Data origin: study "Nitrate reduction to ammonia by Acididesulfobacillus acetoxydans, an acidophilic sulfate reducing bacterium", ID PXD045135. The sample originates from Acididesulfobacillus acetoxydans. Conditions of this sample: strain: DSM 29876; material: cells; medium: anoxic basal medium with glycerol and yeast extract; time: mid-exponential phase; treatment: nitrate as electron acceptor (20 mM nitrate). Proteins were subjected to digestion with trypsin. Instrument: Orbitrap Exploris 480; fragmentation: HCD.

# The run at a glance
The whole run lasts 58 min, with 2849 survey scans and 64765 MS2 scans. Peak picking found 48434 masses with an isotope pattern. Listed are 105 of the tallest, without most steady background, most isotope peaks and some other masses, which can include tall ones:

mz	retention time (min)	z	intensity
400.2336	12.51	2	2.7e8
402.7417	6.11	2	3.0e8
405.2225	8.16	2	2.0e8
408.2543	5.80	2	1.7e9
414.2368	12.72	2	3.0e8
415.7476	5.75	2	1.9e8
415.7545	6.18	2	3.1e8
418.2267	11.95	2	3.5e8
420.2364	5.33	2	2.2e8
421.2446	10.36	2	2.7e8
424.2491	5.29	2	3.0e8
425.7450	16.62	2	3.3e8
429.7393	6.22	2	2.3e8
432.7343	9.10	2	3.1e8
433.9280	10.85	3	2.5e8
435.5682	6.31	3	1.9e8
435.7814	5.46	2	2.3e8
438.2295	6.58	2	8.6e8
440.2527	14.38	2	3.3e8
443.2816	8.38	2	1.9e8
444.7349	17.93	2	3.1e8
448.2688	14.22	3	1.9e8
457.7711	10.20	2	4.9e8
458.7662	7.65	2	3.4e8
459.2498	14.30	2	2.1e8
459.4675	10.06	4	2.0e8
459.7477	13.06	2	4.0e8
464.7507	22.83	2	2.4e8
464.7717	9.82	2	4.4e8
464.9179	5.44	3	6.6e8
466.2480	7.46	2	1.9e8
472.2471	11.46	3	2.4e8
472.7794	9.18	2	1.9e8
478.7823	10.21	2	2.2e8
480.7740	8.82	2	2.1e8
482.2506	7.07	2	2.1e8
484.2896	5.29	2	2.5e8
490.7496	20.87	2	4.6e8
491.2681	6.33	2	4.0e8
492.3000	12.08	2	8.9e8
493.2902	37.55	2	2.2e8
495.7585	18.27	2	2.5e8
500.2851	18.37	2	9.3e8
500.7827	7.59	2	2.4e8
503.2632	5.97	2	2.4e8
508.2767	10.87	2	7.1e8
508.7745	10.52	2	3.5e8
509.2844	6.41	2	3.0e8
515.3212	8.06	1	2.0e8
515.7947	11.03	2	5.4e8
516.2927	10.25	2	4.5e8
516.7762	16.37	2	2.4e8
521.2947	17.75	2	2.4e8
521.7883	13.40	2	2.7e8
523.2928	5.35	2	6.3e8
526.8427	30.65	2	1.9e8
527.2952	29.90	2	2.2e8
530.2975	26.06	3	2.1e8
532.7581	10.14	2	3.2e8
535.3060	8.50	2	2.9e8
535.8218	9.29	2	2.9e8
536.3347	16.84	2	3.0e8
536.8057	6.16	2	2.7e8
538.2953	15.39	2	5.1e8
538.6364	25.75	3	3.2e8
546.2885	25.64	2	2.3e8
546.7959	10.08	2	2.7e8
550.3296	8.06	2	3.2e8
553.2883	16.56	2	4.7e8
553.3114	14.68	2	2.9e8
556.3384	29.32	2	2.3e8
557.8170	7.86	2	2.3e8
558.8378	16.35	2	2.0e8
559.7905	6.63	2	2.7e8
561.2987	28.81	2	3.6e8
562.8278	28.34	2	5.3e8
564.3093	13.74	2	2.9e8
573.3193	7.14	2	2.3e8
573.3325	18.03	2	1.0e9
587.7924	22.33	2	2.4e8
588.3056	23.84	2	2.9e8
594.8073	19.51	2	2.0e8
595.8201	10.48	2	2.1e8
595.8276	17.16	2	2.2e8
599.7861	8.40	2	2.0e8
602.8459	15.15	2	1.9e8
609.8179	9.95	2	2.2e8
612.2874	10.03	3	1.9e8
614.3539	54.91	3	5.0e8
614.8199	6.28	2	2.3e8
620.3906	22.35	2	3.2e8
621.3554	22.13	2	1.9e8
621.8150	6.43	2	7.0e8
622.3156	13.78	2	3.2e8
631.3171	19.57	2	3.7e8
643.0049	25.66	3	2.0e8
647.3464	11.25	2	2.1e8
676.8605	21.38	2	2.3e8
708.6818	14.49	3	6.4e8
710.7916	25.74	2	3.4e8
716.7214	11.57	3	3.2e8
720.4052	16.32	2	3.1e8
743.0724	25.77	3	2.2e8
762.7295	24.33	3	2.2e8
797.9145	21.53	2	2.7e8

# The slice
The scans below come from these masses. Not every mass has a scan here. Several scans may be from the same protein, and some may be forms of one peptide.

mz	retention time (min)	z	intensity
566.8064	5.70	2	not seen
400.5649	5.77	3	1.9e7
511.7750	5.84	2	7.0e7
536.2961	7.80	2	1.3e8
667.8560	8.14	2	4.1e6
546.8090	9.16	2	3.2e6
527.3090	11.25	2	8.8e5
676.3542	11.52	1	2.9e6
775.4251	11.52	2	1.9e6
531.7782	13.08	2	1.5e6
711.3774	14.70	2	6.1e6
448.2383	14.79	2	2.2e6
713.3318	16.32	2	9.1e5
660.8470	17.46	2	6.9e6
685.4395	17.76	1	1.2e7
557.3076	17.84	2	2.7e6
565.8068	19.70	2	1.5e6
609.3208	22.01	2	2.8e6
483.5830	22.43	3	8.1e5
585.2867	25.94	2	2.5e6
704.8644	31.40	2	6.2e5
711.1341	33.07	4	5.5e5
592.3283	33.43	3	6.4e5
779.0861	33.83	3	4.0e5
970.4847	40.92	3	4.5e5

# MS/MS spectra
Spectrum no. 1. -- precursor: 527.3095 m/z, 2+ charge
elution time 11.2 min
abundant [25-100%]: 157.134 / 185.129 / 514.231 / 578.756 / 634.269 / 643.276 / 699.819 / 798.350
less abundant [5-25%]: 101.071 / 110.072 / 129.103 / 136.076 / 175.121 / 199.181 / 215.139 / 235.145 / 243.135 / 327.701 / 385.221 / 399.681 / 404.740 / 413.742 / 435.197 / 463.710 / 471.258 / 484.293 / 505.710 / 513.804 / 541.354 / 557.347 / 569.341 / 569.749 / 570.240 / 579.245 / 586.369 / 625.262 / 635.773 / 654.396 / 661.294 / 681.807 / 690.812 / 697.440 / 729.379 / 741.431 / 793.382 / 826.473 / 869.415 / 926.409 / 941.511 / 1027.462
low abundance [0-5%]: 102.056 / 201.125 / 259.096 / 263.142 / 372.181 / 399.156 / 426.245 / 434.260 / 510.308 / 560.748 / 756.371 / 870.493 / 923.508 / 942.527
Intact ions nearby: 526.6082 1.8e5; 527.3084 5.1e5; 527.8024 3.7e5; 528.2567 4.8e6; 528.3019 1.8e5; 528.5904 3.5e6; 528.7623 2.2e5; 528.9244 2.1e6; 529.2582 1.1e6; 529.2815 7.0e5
Labelled peaks:
  175.12 y1 +R
  557.35 y5
  654.40 y6 +P
  327.70 y6++
  741.43 y7 +S
  185.13 b2 +IA
  426.25 y8-H2O++
  923.51 y9-NH3
  157.13 a2
  101.07 immonium Q
Match: IAQSPPVSVR
Confidence: high, 99%
Could also be: none found

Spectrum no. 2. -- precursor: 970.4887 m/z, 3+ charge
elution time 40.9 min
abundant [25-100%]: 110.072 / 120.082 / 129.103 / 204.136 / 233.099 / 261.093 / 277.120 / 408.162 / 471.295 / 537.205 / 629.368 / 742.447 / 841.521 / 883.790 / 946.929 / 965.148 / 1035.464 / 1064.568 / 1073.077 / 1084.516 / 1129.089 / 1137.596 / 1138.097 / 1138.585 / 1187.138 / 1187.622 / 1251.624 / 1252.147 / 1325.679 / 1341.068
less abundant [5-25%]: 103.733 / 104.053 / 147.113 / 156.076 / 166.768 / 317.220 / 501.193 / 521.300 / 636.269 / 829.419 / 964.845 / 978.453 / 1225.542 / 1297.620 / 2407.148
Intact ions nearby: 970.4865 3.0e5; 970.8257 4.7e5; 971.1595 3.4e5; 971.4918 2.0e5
Labelled peaks:
  147.11 y1 +K
  204.14 y2 +G
  317.22 y3 +I
  471.30 y5 +PG
  629.37 y7 +GT
  742.45 y8 +I
  841.52 y9 +V
  1137.60 y21++
  1187.14 y22++ +V
  883.79 y24+++ +FE
  261.09 b2 +ME
  408.16 b3 +F
  537.21 b4 +E
  636.27 b5 +V
  1084.52 b18++
  129.10 y1-H2O
  1129.09 y21-NH3++
  233.10 a2
  277.12 int EF
  104.05 immonium M
  110.07 immonium H
  120.08 immonium F
  1138.10 y21++ 13C
Match: MEFEVEPFQNFVQGNHLVIGTPGIGK plus a sodium ion in place of a proton (+21.982 Da), site not determined
Confidence: low, 40%
Could also be: none found

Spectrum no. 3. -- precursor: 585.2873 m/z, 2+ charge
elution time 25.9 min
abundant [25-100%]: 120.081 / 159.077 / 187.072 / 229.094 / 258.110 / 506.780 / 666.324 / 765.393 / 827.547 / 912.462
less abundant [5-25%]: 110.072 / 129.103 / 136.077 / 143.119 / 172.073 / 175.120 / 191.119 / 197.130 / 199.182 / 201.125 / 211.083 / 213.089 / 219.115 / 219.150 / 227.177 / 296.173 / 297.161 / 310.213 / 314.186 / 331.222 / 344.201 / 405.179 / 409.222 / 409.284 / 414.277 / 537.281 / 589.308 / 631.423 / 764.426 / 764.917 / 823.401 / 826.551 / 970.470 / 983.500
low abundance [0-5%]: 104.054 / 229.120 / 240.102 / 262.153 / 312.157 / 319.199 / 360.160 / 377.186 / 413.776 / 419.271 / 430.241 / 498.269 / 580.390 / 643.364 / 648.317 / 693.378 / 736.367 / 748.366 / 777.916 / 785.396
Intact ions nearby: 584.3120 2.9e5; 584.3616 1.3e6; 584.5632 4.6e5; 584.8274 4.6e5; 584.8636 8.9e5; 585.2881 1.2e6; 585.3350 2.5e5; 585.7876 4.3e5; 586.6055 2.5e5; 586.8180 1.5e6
Labelled peaks:
  175.12 y1 +R
  262.15 y2 +S
  409.22 y3 +F
  537.28 y4 +Q
  666.32 y5 +E
  765.39 y6 +V
  912.46 y7 +F
  983.50 y8 +A
  187.07 b2 +DA
  258.11 b3 +A
  405.18 b4 +F
  648.32 y5-H2O
  748.37 y6-NH3
  240.10 b3-H2O
  159.08 a2
  377.19 a4
  191.12 int AF-CO
  201.13 int VE-CO
  219.12 int AF
  229.12 int VE
  120.08 immonium F
Match: DAAFVEQFSR
Confidence: high, 99%
Could also be: none found

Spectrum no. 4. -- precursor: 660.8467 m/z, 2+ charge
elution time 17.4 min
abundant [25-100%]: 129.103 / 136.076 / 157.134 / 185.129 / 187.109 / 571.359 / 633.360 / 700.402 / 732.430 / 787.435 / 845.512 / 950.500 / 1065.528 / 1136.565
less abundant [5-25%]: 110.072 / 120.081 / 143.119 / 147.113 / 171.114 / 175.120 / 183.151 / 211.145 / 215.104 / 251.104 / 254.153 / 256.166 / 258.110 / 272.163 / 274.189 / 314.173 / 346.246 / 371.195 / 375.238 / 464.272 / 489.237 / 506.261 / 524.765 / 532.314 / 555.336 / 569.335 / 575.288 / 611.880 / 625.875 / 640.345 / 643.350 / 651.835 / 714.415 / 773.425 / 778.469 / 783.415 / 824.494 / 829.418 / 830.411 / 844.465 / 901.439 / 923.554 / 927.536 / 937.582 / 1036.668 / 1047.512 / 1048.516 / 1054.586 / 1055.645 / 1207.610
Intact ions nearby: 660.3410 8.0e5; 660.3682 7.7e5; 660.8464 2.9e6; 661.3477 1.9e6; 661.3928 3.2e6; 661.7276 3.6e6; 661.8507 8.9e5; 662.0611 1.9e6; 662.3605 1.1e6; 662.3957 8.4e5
Labelled peaks:
  175.12 y1 +R
  274.19 y2 +V
  571.36 y5 +PTV
  700.40 y6 +E
  787.44 y7 +S
  950.50 y8 +Y
  1065.53 y9 +D
  1136.57 y10 +A
  1207.61 y11 +A
  185.13 b2 +LA
  256.17 b3 +A
  371.20 b4 +D
  1047.51 b10
  157.13 a2
  251.10 int YS
  258.11 int AAD
  136.08 immonium Y
Match: LAADYSEPTVVR
Confidence: high, 99%
Could also be: none found
Further peaks fit a co-eluting peptide: DVVLKKEDPLLVTADKAK, charge 3, m/z 661.39; its peaks: y1 147.11, b2 215.10, b3 314.17, y3 346.25, y5 532.31, y6 633.36, y7 732.43, y8 845.51, y10 1055.65

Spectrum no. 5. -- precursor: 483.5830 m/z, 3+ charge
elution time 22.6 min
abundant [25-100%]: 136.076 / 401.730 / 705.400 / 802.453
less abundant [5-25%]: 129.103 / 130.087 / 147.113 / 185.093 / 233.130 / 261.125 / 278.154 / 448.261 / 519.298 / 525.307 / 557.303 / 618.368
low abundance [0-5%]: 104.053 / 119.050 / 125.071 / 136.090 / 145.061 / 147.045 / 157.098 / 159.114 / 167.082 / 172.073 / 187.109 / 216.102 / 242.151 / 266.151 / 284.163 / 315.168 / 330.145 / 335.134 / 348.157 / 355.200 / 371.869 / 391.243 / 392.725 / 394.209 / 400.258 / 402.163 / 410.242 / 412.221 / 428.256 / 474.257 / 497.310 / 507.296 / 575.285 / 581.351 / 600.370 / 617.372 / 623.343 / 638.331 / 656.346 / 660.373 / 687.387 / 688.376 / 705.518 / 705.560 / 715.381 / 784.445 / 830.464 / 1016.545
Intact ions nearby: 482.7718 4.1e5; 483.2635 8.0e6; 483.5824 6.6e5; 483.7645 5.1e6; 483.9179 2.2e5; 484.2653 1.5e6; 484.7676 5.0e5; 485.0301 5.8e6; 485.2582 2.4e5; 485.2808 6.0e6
Labelled peaks:
  147.11 y1 +K
  600.37 y5
  830.46 y7 +ET
  1016.55 y8 +W
  557.30 y9++ +P
  371.87 y9+++
  172.07 b2 +NG
  335.13 b3 +Y
  129.10 y1-H2O
  130.09 y1-NH3
  136.08 immonium Y
Match: NGYPWETPKLDK selected as M+1
Confidence: fairly high, 85%
Could also be: none found

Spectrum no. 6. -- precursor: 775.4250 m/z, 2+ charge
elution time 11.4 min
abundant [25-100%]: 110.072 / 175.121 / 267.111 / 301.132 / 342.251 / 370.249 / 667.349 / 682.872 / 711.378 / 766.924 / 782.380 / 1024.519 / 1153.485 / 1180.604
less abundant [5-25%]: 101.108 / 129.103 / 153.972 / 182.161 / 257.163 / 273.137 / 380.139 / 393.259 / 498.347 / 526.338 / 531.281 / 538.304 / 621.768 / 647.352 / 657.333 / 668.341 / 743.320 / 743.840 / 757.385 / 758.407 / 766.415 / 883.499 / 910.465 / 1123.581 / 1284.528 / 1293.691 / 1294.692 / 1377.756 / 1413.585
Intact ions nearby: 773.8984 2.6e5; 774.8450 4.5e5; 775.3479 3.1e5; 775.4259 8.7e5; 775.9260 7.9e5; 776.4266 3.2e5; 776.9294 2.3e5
Labelled peaks:
  175.12 y1 +R
  538.30 y4 +SLY
  667.35 y5 +E
  782.38 y6 +D
  910.47 y7 +K
  1024.52 y8 +N
  1123.58 y9 +V
  1180.60 y10 +G
  1293.69 y11 +L
  647.35 y11++
  682.87 y12++ +A
  711.38 y13++ +G
  257.16 b3 +KGA
  370.25 b4 +L
  526.34 b6 +GV
  883.50 b9 +NKD
  101.11 a1
  342.25 a4
  498.35 a6
  766.42 precursor-H2O++
  766.92 precursor-NH3++
  1294.69 y11 13C
Match: KGALGVNKDESLYR
Confidence: high, 99%
Could also be: none found

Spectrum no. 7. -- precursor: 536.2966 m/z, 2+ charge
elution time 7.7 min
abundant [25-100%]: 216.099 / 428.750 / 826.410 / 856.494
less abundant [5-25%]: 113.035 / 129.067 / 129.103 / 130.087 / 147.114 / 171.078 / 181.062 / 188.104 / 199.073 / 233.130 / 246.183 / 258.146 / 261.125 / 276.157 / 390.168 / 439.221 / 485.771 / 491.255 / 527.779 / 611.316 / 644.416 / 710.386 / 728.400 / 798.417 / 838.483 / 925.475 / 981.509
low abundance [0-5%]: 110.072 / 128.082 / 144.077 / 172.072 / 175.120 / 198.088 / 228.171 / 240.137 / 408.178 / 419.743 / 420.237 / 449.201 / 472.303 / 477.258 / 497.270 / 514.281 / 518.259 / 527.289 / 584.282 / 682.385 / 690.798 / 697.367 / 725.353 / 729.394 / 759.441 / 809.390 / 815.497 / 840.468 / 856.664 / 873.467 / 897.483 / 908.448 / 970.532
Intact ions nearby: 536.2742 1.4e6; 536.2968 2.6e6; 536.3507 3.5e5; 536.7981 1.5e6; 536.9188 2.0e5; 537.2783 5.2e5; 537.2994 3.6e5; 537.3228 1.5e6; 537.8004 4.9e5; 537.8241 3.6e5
Labelled peaks:
  147.11 y1 +K
  246.18 y2 +V
  644.42 y5 +RLE
  759.44 y6 +D
  856.49 y7 +P
  428.75 y7++
  970.53 y8 +N
  485.77 y8++
  216.10 b2 +TN
  584.28 b5 +PDR
  697.37 b6 +L
  826.41 b7 +E
  925.48 b8 +V
  129.10 y1-H2O
  130.09 y1-NH3
  228.17 y2-H2O
  838.48 y7-H2O
  419.74 y7-H2O++
  420.24 y7-NH3++
  477.26 y8-NH3++
  198.09 b2-H2O
  199.07 b2-NH3
  809.39 b7-NH3
  908.45 b8-NH3
  188.10 a2
  798.42 a7
  897.48 a8
  527.29 precursor-H2O++
  527.78 precursor-NH3++
  611.32 int PDRLE
  710.39 int PDRLEV
Match: TNPDRLEVK
Confidence: high, 99%
Could also be: none found

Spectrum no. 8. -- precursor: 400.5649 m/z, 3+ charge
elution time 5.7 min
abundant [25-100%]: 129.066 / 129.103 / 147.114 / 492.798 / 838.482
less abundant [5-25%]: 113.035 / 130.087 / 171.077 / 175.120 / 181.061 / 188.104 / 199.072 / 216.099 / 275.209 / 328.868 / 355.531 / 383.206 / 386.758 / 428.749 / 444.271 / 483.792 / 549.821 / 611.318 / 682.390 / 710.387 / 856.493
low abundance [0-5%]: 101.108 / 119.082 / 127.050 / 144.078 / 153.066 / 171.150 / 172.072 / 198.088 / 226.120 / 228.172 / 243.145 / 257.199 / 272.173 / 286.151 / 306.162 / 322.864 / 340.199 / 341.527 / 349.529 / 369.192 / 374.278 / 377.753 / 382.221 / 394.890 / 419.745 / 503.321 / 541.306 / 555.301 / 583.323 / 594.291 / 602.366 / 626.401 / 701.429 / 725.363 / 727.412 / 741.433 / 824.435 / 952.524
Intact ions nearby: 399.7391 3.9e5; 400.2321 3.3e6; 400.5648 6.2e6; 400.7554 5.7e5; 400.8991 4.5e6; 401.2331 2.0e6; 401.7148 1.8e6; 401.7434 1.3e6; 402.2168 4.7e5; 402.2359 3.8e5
Compared with scan 7, the neutral mass is about 128.09 Da heavier. Shared peaks include scan 7's b2 and y1. Shifted by that mass, divided by the ion's charge: scan 7's y2 to 374.28 (y3 here), y7++ to 492.80 (y8++ here), y8++ to 549.82 (y9++ here).
Labelled peaks:
  147.11 y1 +K
  275.21 y2 +K
  374.28 y3 +V
  503.32 y4 +E
  386.76 y6++ +RL
  444.27 y7++ +D
  492.80 y8++ +P
  328.87 y8+++
  549.82 y9++ +N
  216.10 b2 +TN
  129.10 y1-H2O
  130.09 y1-NH3
  257.20 y2-H2O
  377.75 y6-H2O++
  483.79 y8-H2O++
  541.31 y9-NH3++
  198.09 b2-H2O
  199.07 b2-NH3
  188.10 a2
  394.89 precursor-NH3+++
  228.17 int VK
  369.19 int PDR
  611.32 int PDRLE
  710.39 int PDRLEV
  101.11 immonium K
Match: TNPDRLEVKK
Confidence: high, 99%
Could also be: none found

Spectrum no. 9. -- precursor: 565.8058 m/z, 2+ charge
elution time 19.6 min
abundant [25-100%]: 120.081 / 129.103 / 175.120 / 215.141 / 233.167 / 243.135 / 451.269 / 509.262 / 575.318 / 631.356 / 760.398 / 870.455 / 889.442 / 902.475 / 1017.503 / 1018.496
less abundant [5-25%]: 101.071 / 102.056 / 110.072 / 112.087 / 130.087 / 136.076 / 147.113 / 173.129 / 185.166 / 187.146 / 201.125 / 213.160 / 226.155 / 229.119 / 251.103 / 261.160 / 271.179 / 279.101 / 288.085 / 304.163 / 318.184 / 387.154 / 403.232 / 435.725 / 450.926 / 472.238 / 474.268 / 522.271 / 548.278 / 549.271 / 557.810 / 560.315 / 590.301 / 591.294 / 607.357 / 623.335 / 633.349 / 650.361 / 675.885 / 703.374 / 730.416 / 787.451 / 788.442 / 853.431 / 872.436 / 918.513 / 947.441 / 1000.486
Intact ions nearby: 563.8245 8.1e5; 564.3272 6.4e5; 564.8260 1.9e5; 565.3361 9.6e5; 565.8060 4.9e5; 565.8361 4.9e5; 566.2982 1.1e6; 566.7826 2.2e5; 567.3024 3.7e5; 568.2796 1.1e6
Labelled peaks:
  147.11 y1 +K
  522.27 y4 +FNN
  650.36 y5 +K
  1017.50 y8 +FGY
  509.26 y8++
  261.16 b2 +IF
  318.18 b3 +G
  870.46 b7
  435.73 b7++
  129.10 y1-H2O
  130.09 y1-NH3
  1000.49 y8-NH3
  853.43 b7-NH3
  233.17 a2
  120.08 immonium F
  136.08 immonium Y
Match: IFGYKFNNK
Confidence: high, 99%
Could also be: none found

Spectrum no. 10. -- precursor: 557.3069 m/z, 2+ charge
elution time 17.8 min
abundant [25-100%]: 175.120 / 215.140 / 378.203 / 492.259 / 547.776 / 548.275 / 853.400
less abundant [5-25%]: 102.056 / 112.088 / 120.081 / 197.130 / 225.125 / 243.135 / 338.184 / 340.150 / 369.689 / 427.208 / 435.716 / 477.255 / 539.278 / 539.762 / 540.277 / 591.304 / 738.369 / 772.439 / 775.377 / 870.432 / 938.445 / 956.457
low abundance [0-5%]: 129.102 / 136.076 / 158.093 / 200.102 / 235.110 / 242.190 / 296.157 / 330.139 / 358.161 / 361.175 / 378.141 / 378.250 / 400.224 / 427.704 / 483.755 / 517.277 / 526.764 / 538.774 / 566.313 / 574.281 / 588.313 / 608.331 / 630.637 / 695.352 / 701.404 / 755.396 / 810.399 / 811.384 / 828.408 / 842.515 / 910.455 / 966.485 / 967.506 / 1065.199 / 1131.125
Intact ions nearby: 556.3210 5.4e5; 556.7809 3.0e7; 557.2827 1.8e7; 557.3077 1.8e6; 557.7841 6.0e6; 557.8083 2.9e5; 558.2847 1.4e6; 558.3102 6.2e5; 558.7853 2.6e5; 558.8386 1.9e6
Labelled peaks:
  175.12 y1 +R
  517.28 y5
  588.31 y6 +A
  701.40 y7 +L
  772.44 y8 +A
  158.09 y1-NH3
  330.14 y3-NH3
  378.20 y8-NH3++
  112.09 immonium R-NH3
Match: AAAQALAGLGDR
Confidence: medium, 70%
Could also be: none found
Further peaks fit a co-eluting peptide: ELDFNRYR, charge 2, m/z 556.78; its peaks: b2 243.14, y2 338.18, b3 358.16, y4 608.33, y5 755.40, b6 775.38, y6 870.43, b7 938.45

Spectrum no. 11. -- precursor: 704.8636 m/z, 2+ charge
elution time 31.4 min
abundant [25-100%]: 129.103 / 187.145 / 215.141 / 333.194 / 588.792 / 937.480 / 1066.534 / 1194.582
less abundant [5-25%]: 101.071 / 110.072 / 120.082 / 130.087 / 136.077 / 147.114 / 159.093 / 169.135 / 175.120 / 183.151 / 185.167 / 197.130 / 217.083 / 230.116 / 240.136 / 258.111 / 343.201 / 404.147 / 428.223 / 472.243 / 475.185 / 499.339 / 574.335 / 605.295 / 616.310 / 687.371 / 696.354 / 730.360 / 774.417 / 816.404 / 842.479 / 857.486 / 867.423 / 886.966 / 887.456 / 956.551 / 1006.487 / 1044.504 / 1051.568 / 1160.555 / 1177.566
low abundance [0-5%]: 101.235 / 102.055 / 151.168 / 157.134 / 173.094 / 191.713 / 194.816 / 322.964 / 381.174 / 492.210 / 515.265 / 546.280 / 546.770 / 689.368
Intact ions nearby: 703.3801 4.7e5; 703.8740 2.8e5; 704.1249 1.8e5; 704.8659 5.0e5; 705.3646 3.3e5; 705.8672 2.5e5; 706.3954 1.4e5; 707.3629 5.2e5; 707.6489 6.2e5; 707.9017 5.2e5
Labelled peaks:
  147.11 y1 +K
  333.19 y2 +W
  574.34 y4 +QI
  774.42 y6 +AE
  937.48 y7 +Y
  1066.53 y8 +E
  1194.58 y9 +Q
  215.14 b2 +TI
  343.20 b3 +Q
  472.24 b4 +E
  129.10 y1-H2O
  130.09 y1-NH3
  1177.57 y9-NH3
  588.79 y9-H2O++
  197.13 b2-H2O
  187.15 a2
  696.35 precursor-NH3++
  230.12 int QE-CO
  258.11 int QE
  492.21 int QEYA
  101.07 immonium Q
  102.06 immonium E
  136.08 immonium Y
  159.09 immonium W
Match: TIQEYAEQIWK
Confidence: high, 99%
Could also be: none found

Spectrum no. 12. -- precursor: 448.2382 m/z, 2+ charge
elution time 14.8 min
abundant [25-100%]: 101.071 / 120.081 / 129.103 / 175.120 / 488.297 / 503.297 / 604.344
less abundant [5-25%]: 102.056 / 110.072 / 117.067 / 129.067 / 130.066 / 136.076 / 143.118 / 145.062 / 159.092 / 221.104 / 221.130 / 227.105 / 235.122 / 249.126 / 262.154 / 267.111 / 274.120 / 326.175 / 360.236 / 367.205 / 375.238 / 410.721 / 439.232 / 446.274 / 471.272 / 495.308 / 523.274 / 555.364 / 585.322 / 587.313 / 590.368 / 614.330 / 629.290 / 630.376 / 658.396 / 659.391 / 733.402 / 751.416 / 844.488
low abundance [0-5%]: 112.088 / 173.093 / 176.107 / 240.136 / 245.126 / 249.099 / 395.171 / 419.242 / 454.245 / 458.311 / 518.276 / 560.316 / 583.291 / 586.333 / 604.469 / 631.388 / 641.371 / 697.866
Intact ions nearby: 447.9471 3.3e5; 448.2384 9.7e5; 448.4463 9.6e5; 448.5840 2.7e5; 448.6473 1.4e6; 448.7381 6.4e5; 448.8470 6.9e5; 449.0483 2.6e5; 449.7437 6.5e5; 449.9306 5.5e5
Labelled peaks:
  175.12 y1 +R
  262.15 y2 +S
  375.24 y3 +L
  446.27 y4 +A
  503.30 y5 +G
  604.34 y6 +T
  751.42 y7 +F
  145.06 b2 +GS
  245.13 y2-NH3
  586.33 y6-H2O
  587.31 y6-NH3
  733.40 y7-H2O
  367.21 y7-H2O++
  410.72 y8-H2O++
  274.12 b3-H2O
  117.07 a2
  439.23 precursor-H2O++
  221.13 int FT-CO
  249.13 int FT
  112.09 immonium R-NH3
  120.08 immonium F
Match: GSFTGALSR
Confidence: high, 99%
Could also be: none found
Further peaks fit a co-eluting peptide: GAEHPHLAQKPEVWAVQGKR, charge 5, m/z 448.45; its peaks: b2 129.07, y3 360.24, b4 395.17, y4 488.30, y7 844.49

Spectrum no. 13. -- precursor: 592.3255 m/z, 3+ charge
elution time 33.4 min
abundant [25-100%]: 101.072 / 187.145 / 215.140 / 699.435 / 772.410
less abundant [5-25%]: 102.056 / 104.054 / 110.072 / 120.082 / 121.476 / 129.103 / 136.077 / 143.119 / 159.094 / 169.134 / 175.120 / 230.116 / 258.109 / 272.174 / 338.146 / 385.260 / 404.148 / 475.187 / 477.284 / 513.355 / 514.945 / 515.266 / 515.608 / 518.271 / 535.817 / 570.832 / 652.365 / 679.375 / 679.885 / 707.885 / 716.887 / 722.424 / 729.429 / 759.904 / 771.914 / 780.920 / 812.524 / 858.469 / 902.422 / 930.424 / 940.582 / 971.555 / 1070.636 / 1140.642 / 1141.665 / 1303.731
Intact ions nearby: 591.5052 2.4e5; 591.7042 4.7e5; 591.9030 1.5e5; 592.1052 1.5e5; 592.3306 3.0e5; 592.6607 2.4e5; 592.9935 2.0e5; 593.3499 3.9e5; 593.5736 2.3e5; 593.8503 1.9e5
Against scan 11, this peptide measures about 366.24 Da heavier. Recurring here: that scan's b2. Shifted by that mass: that scan's y1 to 513.36 (y4 here), y2 to 699.44 (y5 here), y4 to 940.58 (y7 here), y7 to 1303.73 (y10 here).
Labelled peaks:
  175.12 y1 +R
  272.17 y2 +P
  385.26 y3 +I
  513.36 y4 +K
  699.44 y5 +W
  812.52 y6 +I
  940.58 y7 +Q
  570.83 y9++ +AE
  1303.73 y10 +Y
  652.37 y10++
  716.89 y11++ +E
  780.92 y12++ +Q
  215.14 b2 +TI
  707.89 y11-H2O++
  771.91 y12-H2O++
  772.41 y12-NH3++
  187.15 a2
  230.12 int QE-CO
  258.11 int QE
  101.07 immonium Q
  102.06 immonium E
  136.08 immonium Y
  159.09 immonium W
Match: TIQEYAEQIWKIPR
Confidence: high, 99%
Could also be: none found

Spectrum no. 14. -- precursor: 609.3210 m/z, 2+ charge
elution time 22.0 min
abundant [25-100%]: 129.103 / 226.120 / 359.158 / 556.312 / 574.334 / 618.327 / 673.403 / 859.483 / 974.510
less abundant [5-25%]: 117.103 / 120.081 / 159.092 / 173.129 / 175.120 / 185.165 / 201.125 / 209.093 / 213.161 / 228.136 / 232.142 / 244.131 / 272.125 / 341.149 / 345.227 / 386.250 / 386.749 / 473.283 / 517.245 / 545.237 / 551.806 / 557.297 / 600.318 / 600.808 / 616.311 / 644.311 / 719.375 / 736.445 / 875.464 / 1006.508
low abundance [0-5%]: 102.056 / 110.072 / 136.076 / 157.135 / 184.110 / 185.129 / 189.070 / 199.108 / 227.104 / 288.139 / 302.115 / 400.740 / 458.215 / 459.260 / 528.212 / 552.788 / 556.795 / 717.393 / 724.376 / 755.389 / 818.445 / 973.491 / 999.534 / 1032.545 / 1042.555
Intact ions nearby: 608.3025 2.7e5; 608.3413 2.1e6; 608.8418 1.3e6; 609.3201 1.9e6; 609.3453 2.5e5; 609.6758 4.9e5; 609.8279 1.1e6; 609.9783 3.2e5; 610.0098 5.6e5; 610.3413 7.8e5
Labelled peaks:
  175.12 y1 +R
  232.14 y2 +G
  345.23 y3 +L
  473.28 y4 +Q
  574.33 y5 +T
  673.40 y6 +V
  859.48 y7 +W
  974.51 y8 +D
  551.81 y9++ +K
  244.13 b2 +DK
  359.16 b3 +D
  545.24 b4 +W
  644.31 b5 +V
  226.12 b2-H2O
  227.10 b2-NH3
  341.15 b3-H2O
  528.21 b4-NH3
  517.25 a4
  616.31 a5
  600.32 precursor-H2O++
  600.81 precursor-NH3++
  173.13 int VT-CO
  201.13 int VT
  302.12 int DW
  159.09 immonium W
Match: DKDWVTQLGR
Confidence: high, 99%
Could also be: none found
Further peaks fit a co-eluting peptide: VIMGVYPPSAGK, charge 2, m/z 609.83; its peaks: b2 213.16, y5 459.26, y6 556.31, y7 719.38, y8 818.45, y9 875.46, y10 1006.51

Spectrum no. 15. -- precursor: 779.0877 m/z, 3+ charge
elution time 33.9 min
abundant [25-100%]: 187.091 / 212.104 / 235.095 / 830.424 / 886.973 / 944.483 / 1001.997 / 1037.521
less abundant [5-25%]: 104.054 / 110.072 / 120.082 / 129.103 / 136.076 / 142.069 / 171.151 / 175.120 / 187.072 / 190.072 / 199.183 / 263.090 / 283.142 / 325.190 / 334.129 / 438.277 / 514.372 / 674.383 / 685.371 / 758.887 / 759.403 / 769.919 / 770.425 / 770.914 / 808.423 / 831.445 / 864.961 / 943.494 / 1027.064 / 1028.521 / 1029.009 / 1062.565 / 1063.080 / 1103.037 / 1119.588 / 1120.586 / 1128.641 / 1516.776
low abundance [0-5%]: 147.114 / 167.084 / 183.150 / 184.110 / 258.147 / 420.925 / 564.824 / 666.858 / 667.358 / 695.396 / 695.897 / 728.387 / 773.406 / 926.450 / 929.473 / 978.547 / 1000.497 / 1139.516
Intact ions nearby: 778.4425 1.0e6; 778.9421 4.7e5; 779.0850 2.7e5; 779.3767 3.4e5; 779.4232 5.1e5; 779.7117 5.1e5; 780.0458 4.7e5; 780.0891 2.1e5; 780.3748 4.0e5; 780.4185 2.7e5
Labelled peaks:
  147.11 y1 +K
  1516.78 y13
  758.89 y13++
  808.42 y14++ +V
  864.96 y15++ +L
  978.55 y17++ +NI
  1027.06 y18++ +P
  1062.57 y19++ +A
  1119.59 y20++ +N
  212.10 b2 +PN
  283.14 b3 +A
  1120.59 b11
  129.10 y1-H2O
  258.15 y2-NH3
  184.11 a2
  773.41 precursor-NH3+++
Match: PNAPNILVADDEESVRNLLQK
Confidence: fairly high, 90%
Could also be: none found

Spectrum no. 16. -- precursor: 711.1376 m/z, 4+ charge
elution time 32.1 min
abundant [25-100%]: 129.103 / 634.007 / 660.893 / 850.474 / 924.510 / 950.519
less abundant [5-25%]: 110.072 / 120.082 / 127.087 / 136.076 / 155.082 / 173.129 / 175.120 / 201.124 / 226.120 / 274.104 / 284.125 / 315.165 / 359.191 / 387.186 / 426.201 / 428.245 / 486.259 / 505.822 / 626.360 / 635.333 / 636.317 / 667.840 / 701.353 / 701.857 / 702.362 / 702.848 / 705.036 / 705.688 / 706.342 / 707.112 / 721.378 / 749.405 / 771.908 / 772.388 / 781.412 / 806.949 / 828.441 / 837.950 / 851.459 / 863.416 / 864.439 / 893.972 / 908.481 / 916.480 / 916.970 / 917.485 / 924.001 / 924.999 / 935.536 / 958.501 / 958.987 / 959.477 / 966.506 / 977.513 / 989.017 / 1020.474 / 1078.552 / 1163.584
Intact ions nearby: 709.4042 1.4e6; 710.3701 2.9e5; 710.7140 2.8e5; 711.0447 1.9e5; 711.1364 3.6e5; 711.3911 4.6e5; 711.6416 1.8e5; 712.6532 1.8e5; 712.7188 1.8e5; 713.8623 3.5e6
Labelled peaks: nothing assigned
Match: unidentified

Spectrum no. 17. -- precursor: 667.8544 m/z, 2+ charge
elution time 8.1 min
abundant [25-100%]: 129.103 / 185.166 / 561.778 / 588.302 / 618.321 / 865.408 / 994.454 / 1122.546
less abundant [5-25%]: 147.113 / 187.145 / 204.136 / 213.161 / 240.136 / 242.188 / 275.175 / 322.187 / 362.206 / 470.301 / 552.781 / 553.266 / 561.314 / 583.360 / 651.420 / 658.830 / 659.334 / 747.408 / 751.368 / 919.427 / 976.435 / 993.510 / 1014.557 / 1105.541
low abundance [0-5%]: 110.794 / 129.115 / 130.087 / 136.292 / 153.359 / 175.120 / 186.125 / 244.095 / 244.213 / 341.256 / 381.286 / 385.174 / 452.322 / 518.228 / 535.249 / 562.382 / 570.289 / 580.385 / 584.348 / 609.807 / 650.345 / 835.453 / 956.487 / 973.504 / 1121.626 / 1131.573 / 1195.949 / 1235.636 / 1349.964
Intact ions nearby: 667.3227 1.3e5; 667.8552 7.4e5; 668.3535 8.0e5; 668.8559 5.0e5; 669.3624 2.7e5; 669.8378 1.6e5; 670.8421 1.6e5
Labelled peaks:
  147.11 y1 +K
  204.14 y2 +G
  275.18 y3 +A
  362.21 y4 +S
  588.30 y6 +PE
  751.37 y7 +Y
  865.41 y8 +N
  994.45 y9 +E
  1122.55 y10 +K
  561.78 y10++
  1235.64 y11 +L
  618.32 y11++
  213.16 b2 +VL
  341.26 b3 +K
  470.30 b4 +E
  584.35 b5 +N
  747.41 b6 +Y
  973.50 b8 +PE
  1131.57 b10 +SA
  129.10 y1-H2O
  130.09 y1-NH3
  186.13 y2-H2O
  570.29 y6-H2O
  976.44 y9-H2O
  553.27 y10-NH3++
  609.81 y11-NH3++
  956.49 b8-NH3
  185.17 a2
  242.19 int LK
  244.10 int EN
  385.17 int PESA
Match: VLKENYPESAGK
Confidence: high, 99%
Could also be: none found

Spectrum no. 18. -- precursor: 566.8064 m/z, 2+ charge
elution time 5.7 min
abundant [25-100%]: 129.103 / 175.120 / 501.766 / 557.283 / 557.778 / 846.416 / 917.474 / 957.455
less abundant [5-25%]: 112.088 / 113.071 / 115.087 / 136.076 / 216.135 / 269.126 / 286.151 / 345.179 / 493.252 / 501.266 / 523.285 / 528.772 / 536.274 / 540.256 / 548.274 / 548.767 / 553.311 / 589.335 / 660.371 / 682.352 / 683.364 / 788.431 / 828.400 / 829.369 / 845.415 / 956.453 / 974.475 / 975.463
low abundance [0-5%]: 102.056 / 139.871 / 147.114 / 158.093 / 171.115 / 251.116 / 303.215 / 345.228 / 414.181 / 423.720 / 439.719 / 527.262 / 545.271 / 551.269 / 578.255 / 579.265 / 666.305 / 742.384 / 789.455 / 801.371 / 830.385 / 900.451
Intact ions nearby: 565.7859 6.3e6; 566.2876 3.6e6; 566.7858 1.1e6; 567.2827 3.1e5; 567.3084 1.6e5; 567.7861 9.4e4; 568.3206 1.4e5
Labelled peaks:
  175.12 y1 +R
  589.34 y5
  660.37 y6 +A
  788.43 y7 +Q
  917.47 y8 +E
  523.29 y9++ +K
  216.14 b2 +SK
  345.18 b3 +E
  158.09 y1-NH3
  900.45 y8-NH3
  102.06 immonium E
  112.09 immonium R-NH3
Match: SKEQAESVVR
Confidence: high, 99%
Could also be: none found
Further peaks fit a co-eluting peptide: ERYESYKR, charge 2, m/z 565.79; its peaks: b2 286.15, y2 303.22, y4 553.31, y5 682.35, y6 845.42, b7 956.45

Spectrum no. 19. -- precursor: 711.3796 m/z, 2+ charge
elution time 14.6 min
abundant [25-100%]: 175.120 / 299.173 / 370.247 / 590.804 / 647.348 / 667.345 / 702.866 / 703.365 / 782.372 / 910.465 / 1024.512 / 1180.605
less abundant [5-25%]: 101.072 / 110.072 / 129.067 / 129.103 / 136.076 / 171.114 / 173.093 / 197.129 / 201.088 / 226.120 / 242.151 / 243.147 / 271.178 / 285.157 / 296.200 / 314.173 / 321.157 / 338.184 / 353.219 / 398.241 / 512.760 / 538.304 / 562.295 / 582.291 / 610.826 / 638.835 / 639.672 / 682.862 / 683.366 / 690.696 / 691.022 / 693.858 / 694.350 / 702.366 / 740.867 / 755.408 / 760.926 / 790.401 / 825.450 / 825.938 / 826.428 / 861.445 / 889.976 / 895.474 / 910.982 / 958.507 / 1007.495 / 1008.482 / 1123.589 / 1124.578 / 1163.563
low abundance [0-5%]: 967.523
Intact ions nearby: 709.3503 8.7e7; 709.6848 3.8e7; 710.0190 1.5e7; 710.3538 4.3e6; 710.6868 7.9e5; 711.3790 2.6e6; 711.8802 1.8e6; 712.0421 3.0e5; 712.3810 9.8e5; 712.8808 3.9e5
Compared with scan 6, this peptide measures about 128.09 Da lighter. Shared peaks include scan 6's y5, y6, y7, y8, y9, y10, y11++ and y12++. Moved by the same mass: scan 6's b3 to 129.07 (b2 here), b4 to 242.15 (b3 here), b6 to 398.24 (b5 here), b9 to 755.41 (b8 here).
Labelled peaks:
  175.12 y1 +R
  338.18 y2 +Y
  538.30 y4 +SL
  667.35 y5 +E
  782.37 y6 +D
  910.47 y7 +K
  1024.51 y8 +N
  512.76 y8++
  1123.59 y9 +V
  562.30 y9++
  1180.61 y10 +G
  590.80 y10++
  647.35 y11++ +L
  682.86 y12++ +A
  129.07 b2 +GA
  242.15 b3 +L
  299.17 b4 +G
  398.24 b5 +V
  755.41 b8 +NKD
  321.16 y2-NH3
  1007.50 y8-NH3
  1163.56 y10-NH3
  582.29 y10-NH3++
  638.84 y11-NH3++
  101.07 a2
  271.18 a4
  370.25 a5
  702.37 precursor-H2O++
  702.87 precursor-NH3++
  171.11 int LG
  243.15 int NK
  136.08 immonium Y
  683.37 y12++ 13C
  703.37 precursor-NH3++ 13C
Match: GALGVNKDESLYR
Confidence: high, 99%
Could also be: none found

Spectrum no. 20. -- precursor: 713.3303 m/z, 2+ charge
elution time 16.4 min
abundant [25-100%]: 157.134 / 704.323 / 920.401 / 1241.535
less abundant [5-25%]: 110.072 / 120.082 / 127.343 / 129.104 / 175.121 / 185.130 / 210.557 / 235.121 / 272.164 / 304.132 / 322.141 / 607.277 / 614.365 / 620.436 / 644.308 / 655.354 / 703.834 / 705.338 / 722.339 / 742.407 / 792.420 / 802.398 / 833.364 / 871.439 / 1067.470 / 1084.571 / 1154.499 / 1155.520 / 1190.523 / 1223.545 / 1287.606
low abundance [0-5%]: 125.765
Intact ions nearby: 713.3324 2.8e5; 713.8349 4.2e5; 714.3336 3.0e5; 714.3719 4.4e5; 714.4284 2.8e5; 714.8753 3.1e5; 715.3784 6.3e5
Labelled peaks:
  175.12 y1 +R
  607.28 y5
  704.32 y6 +P
  833.36 y7 +E
  920.40 y8 +S
  1067.47 y9 +F
  1154.50 y10 +S
  1241.54 y11 +S
  185.13 b2 +AL
  272.16 b3 +S
  722.34 b7
  1223.55 y11-H2O
  157.13 a2
  304.13 int SSF-H2O
  322.14 int SSF
  120.08 immonium F
Match: ALSSFSEPSETDR
Confidence: high, 99%
Could also be: none found

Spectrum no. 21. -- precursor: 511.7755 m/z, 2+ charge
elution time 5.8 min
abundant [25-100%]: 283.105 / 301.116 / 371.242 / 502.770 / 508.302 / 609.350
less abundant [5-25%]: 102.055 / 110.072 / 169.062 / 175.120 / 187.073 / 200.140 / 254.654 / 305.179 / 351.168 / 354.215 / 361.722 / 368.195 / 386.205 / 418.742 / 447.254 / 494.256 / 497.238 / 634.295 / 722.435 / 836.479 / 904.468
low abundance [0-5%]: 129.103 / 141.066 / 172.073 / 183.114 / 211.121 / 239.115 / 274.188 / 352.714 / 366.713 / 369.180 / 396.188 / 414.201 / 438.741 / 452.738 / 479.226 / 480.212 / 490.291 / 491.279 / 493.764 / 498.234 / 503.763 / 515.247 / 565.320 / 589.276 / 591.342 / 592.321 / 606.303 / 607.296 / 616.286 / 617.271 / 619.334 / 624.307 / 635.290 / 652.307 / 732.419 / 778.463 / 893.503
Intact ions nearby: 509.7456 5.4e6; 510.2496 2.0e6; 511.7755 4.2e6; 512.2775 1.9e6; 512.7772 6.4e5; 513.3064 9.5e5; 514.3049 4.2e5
Labelled peaks:
  175.12 y1 +R
  274.19 y2 +V
  371.24 y3 +P
  508.30 y4 +H
  254.65 y4++
  609.35 y5 +T
  305.18 y5++
  722.44 y6 +I
  361.72 y6++
  836.48 y7 +N
  418.74 y7++
  893.50 y8 +G
  447.25 y8++
  187.07 b2 +EG
  301.12 b3 +N
  414.20 b4 +I
  515.25 b5 +T
  652.31 b6 +H
  354.22 y3-NH3
  490.29 y4-H2O
  491.28 y4-NH3
  591.34 y5-H2O
  592.32 y5-NH3
  352.71 y6-H2O++
  438.74 y8-NH3++
  169.06 b2-H2O
  283.11 b3-H2O
  396.19 b4-H2O
  497.24 b5-H2O
  634.30 b6-H2O
  102.06 a1
  386.21 a4
  502.77 precursor-H2O++
  172.07 int GN
  211.12 int TH-CO
  239.12 int TH
  110.07 immonium H
Match: EGNITHPVR
Confidence: high, 99%
Could also be: none found

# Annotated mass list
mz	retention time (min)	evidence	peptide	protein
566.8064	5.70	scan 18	SKEQAESVVR	Peptidase M42, domain 2 (A0A8S0WGH0)
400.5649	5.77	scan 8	TNPDRLEVKK	rpmG
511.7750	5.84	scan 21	EGNITHPVR	Uncharacterized protein (A0A8S0W8F2)
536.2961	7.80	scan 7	TNPDRLEVK	rpmG
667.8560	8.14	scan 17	VLKENYPESAGK	Protein-tyrosine-phosphatase (A0A8S0WE07)
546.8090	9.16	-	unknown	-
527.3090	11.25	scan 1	IAQSPPVSVR	3-hydroxypropionyl-coenzyme A dehydratase (A0A8S0WY10)
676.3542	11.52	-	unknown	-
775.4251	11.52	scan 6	KGALGVNKDESLYR	Penicillinase repressor (A0A8S0XAQ8)
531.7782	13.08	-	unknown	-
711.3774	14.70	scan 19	GALGVNKDESLYR	Penicillinase repressor (A0A8S0XAQ8)
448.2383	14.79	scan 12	GSFTGALSR	DNA-binding transcriptional regulator NtrC (A0A8S0Y349)
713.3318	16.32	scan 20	ALSSFSEPSETDR	DNA-binding transcriptional regulator NtrC (A0A8S0Y349)
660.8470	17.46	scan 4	LAADYSEPTVVR	HEAT repeat protein (A0A8S0Y3U3)
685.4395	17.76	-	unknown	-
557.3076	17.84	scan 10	AAAQALAGLGDR (uncertain)	HEAT repeat protein (A0A8S0Y3U3), if the peptide is right
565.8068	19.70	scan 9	IFGYKFNNK	Alpha-1,4 glucan phosphorylase (A0A8S0WQQ2)
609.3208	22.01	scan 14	DKDWVTQLGR	Peptidase M42, domain 2 (A0A8S0WGH0)
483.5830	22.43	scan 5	NGYPWETPKLDK selected as M+1	Alpha-1,4 glucan phosphorylase (A0A8S0WQQ2)
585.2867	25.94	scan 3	DAAFVEQFSR	Uncharacterized protein (A0A8S0W8F2)
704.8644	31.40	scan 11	TIQEYAEQIWK	Alpha-1,4 glucan phosphorylase (A0A8S0WQQ2)
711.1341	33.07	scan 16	unknown	-
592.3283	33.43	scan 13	TIQEYAEQIWKIPR	Alpha-1,4 glucan phosphorylase (A0A8S0WQQ2)
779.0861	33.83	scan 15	PNAPNILVADDEESVRNLLQK	DNA-binding transcriptional regulator NtrC (A0A8S0Y349)
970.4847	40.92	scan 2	MEFEVEPFQNFVQGNHLVIGTPGIGK, carrying a sodium ion in place of a proton (+21.982 Da) at an undetermined site (only a guess)	Uncharacterized protein (A0A8S0W8F2), if the peptide is right

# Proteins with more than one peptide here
- Scans 3 and 21: 2 peptides of Uncharacterized protein (DEACI_2468, A0A8S0W8F2). These scans cover residues 112-120 and 132-141 of its 239 residues. Scan 2 may belong here too.
- Scans 5, 9, 11 and 13: 4 peptides of Alpha-1,4 glucan phosphorylase (DEACI_0807, A0A8S0WQQ2). These scans cover residues 164-175, 448-456 and 791-804 of its 806 residues.
- Scans 6 and 19: 2 peptides of Penicillinase repressor (DEACI_0898, A0A8S0XAQ8). These scans cover residues 55-68 of its 125 residues.
- Scans 7 and 8: 2 peptides of Large ribosomal subunit protein bL33 (rpmG, A0A8S0XAM7). These scans cover residues 25-34 of its 49 residues.
- Scans 12, 15 and 20: 3 peptides of DNA-binding transcriptional regulator NtrC (DEACI_1548, A0A8S0Y349). These scans cover residues 2-22, 119-131 and 218-226 of its 538 residues.
- Scans 14 and 18: 2 peptides of Peptidase M42, domain 2 (DEACI_2552, A0A8S0WGH0). These scans cover residues 136-145 and 233-242 of its 338 residues.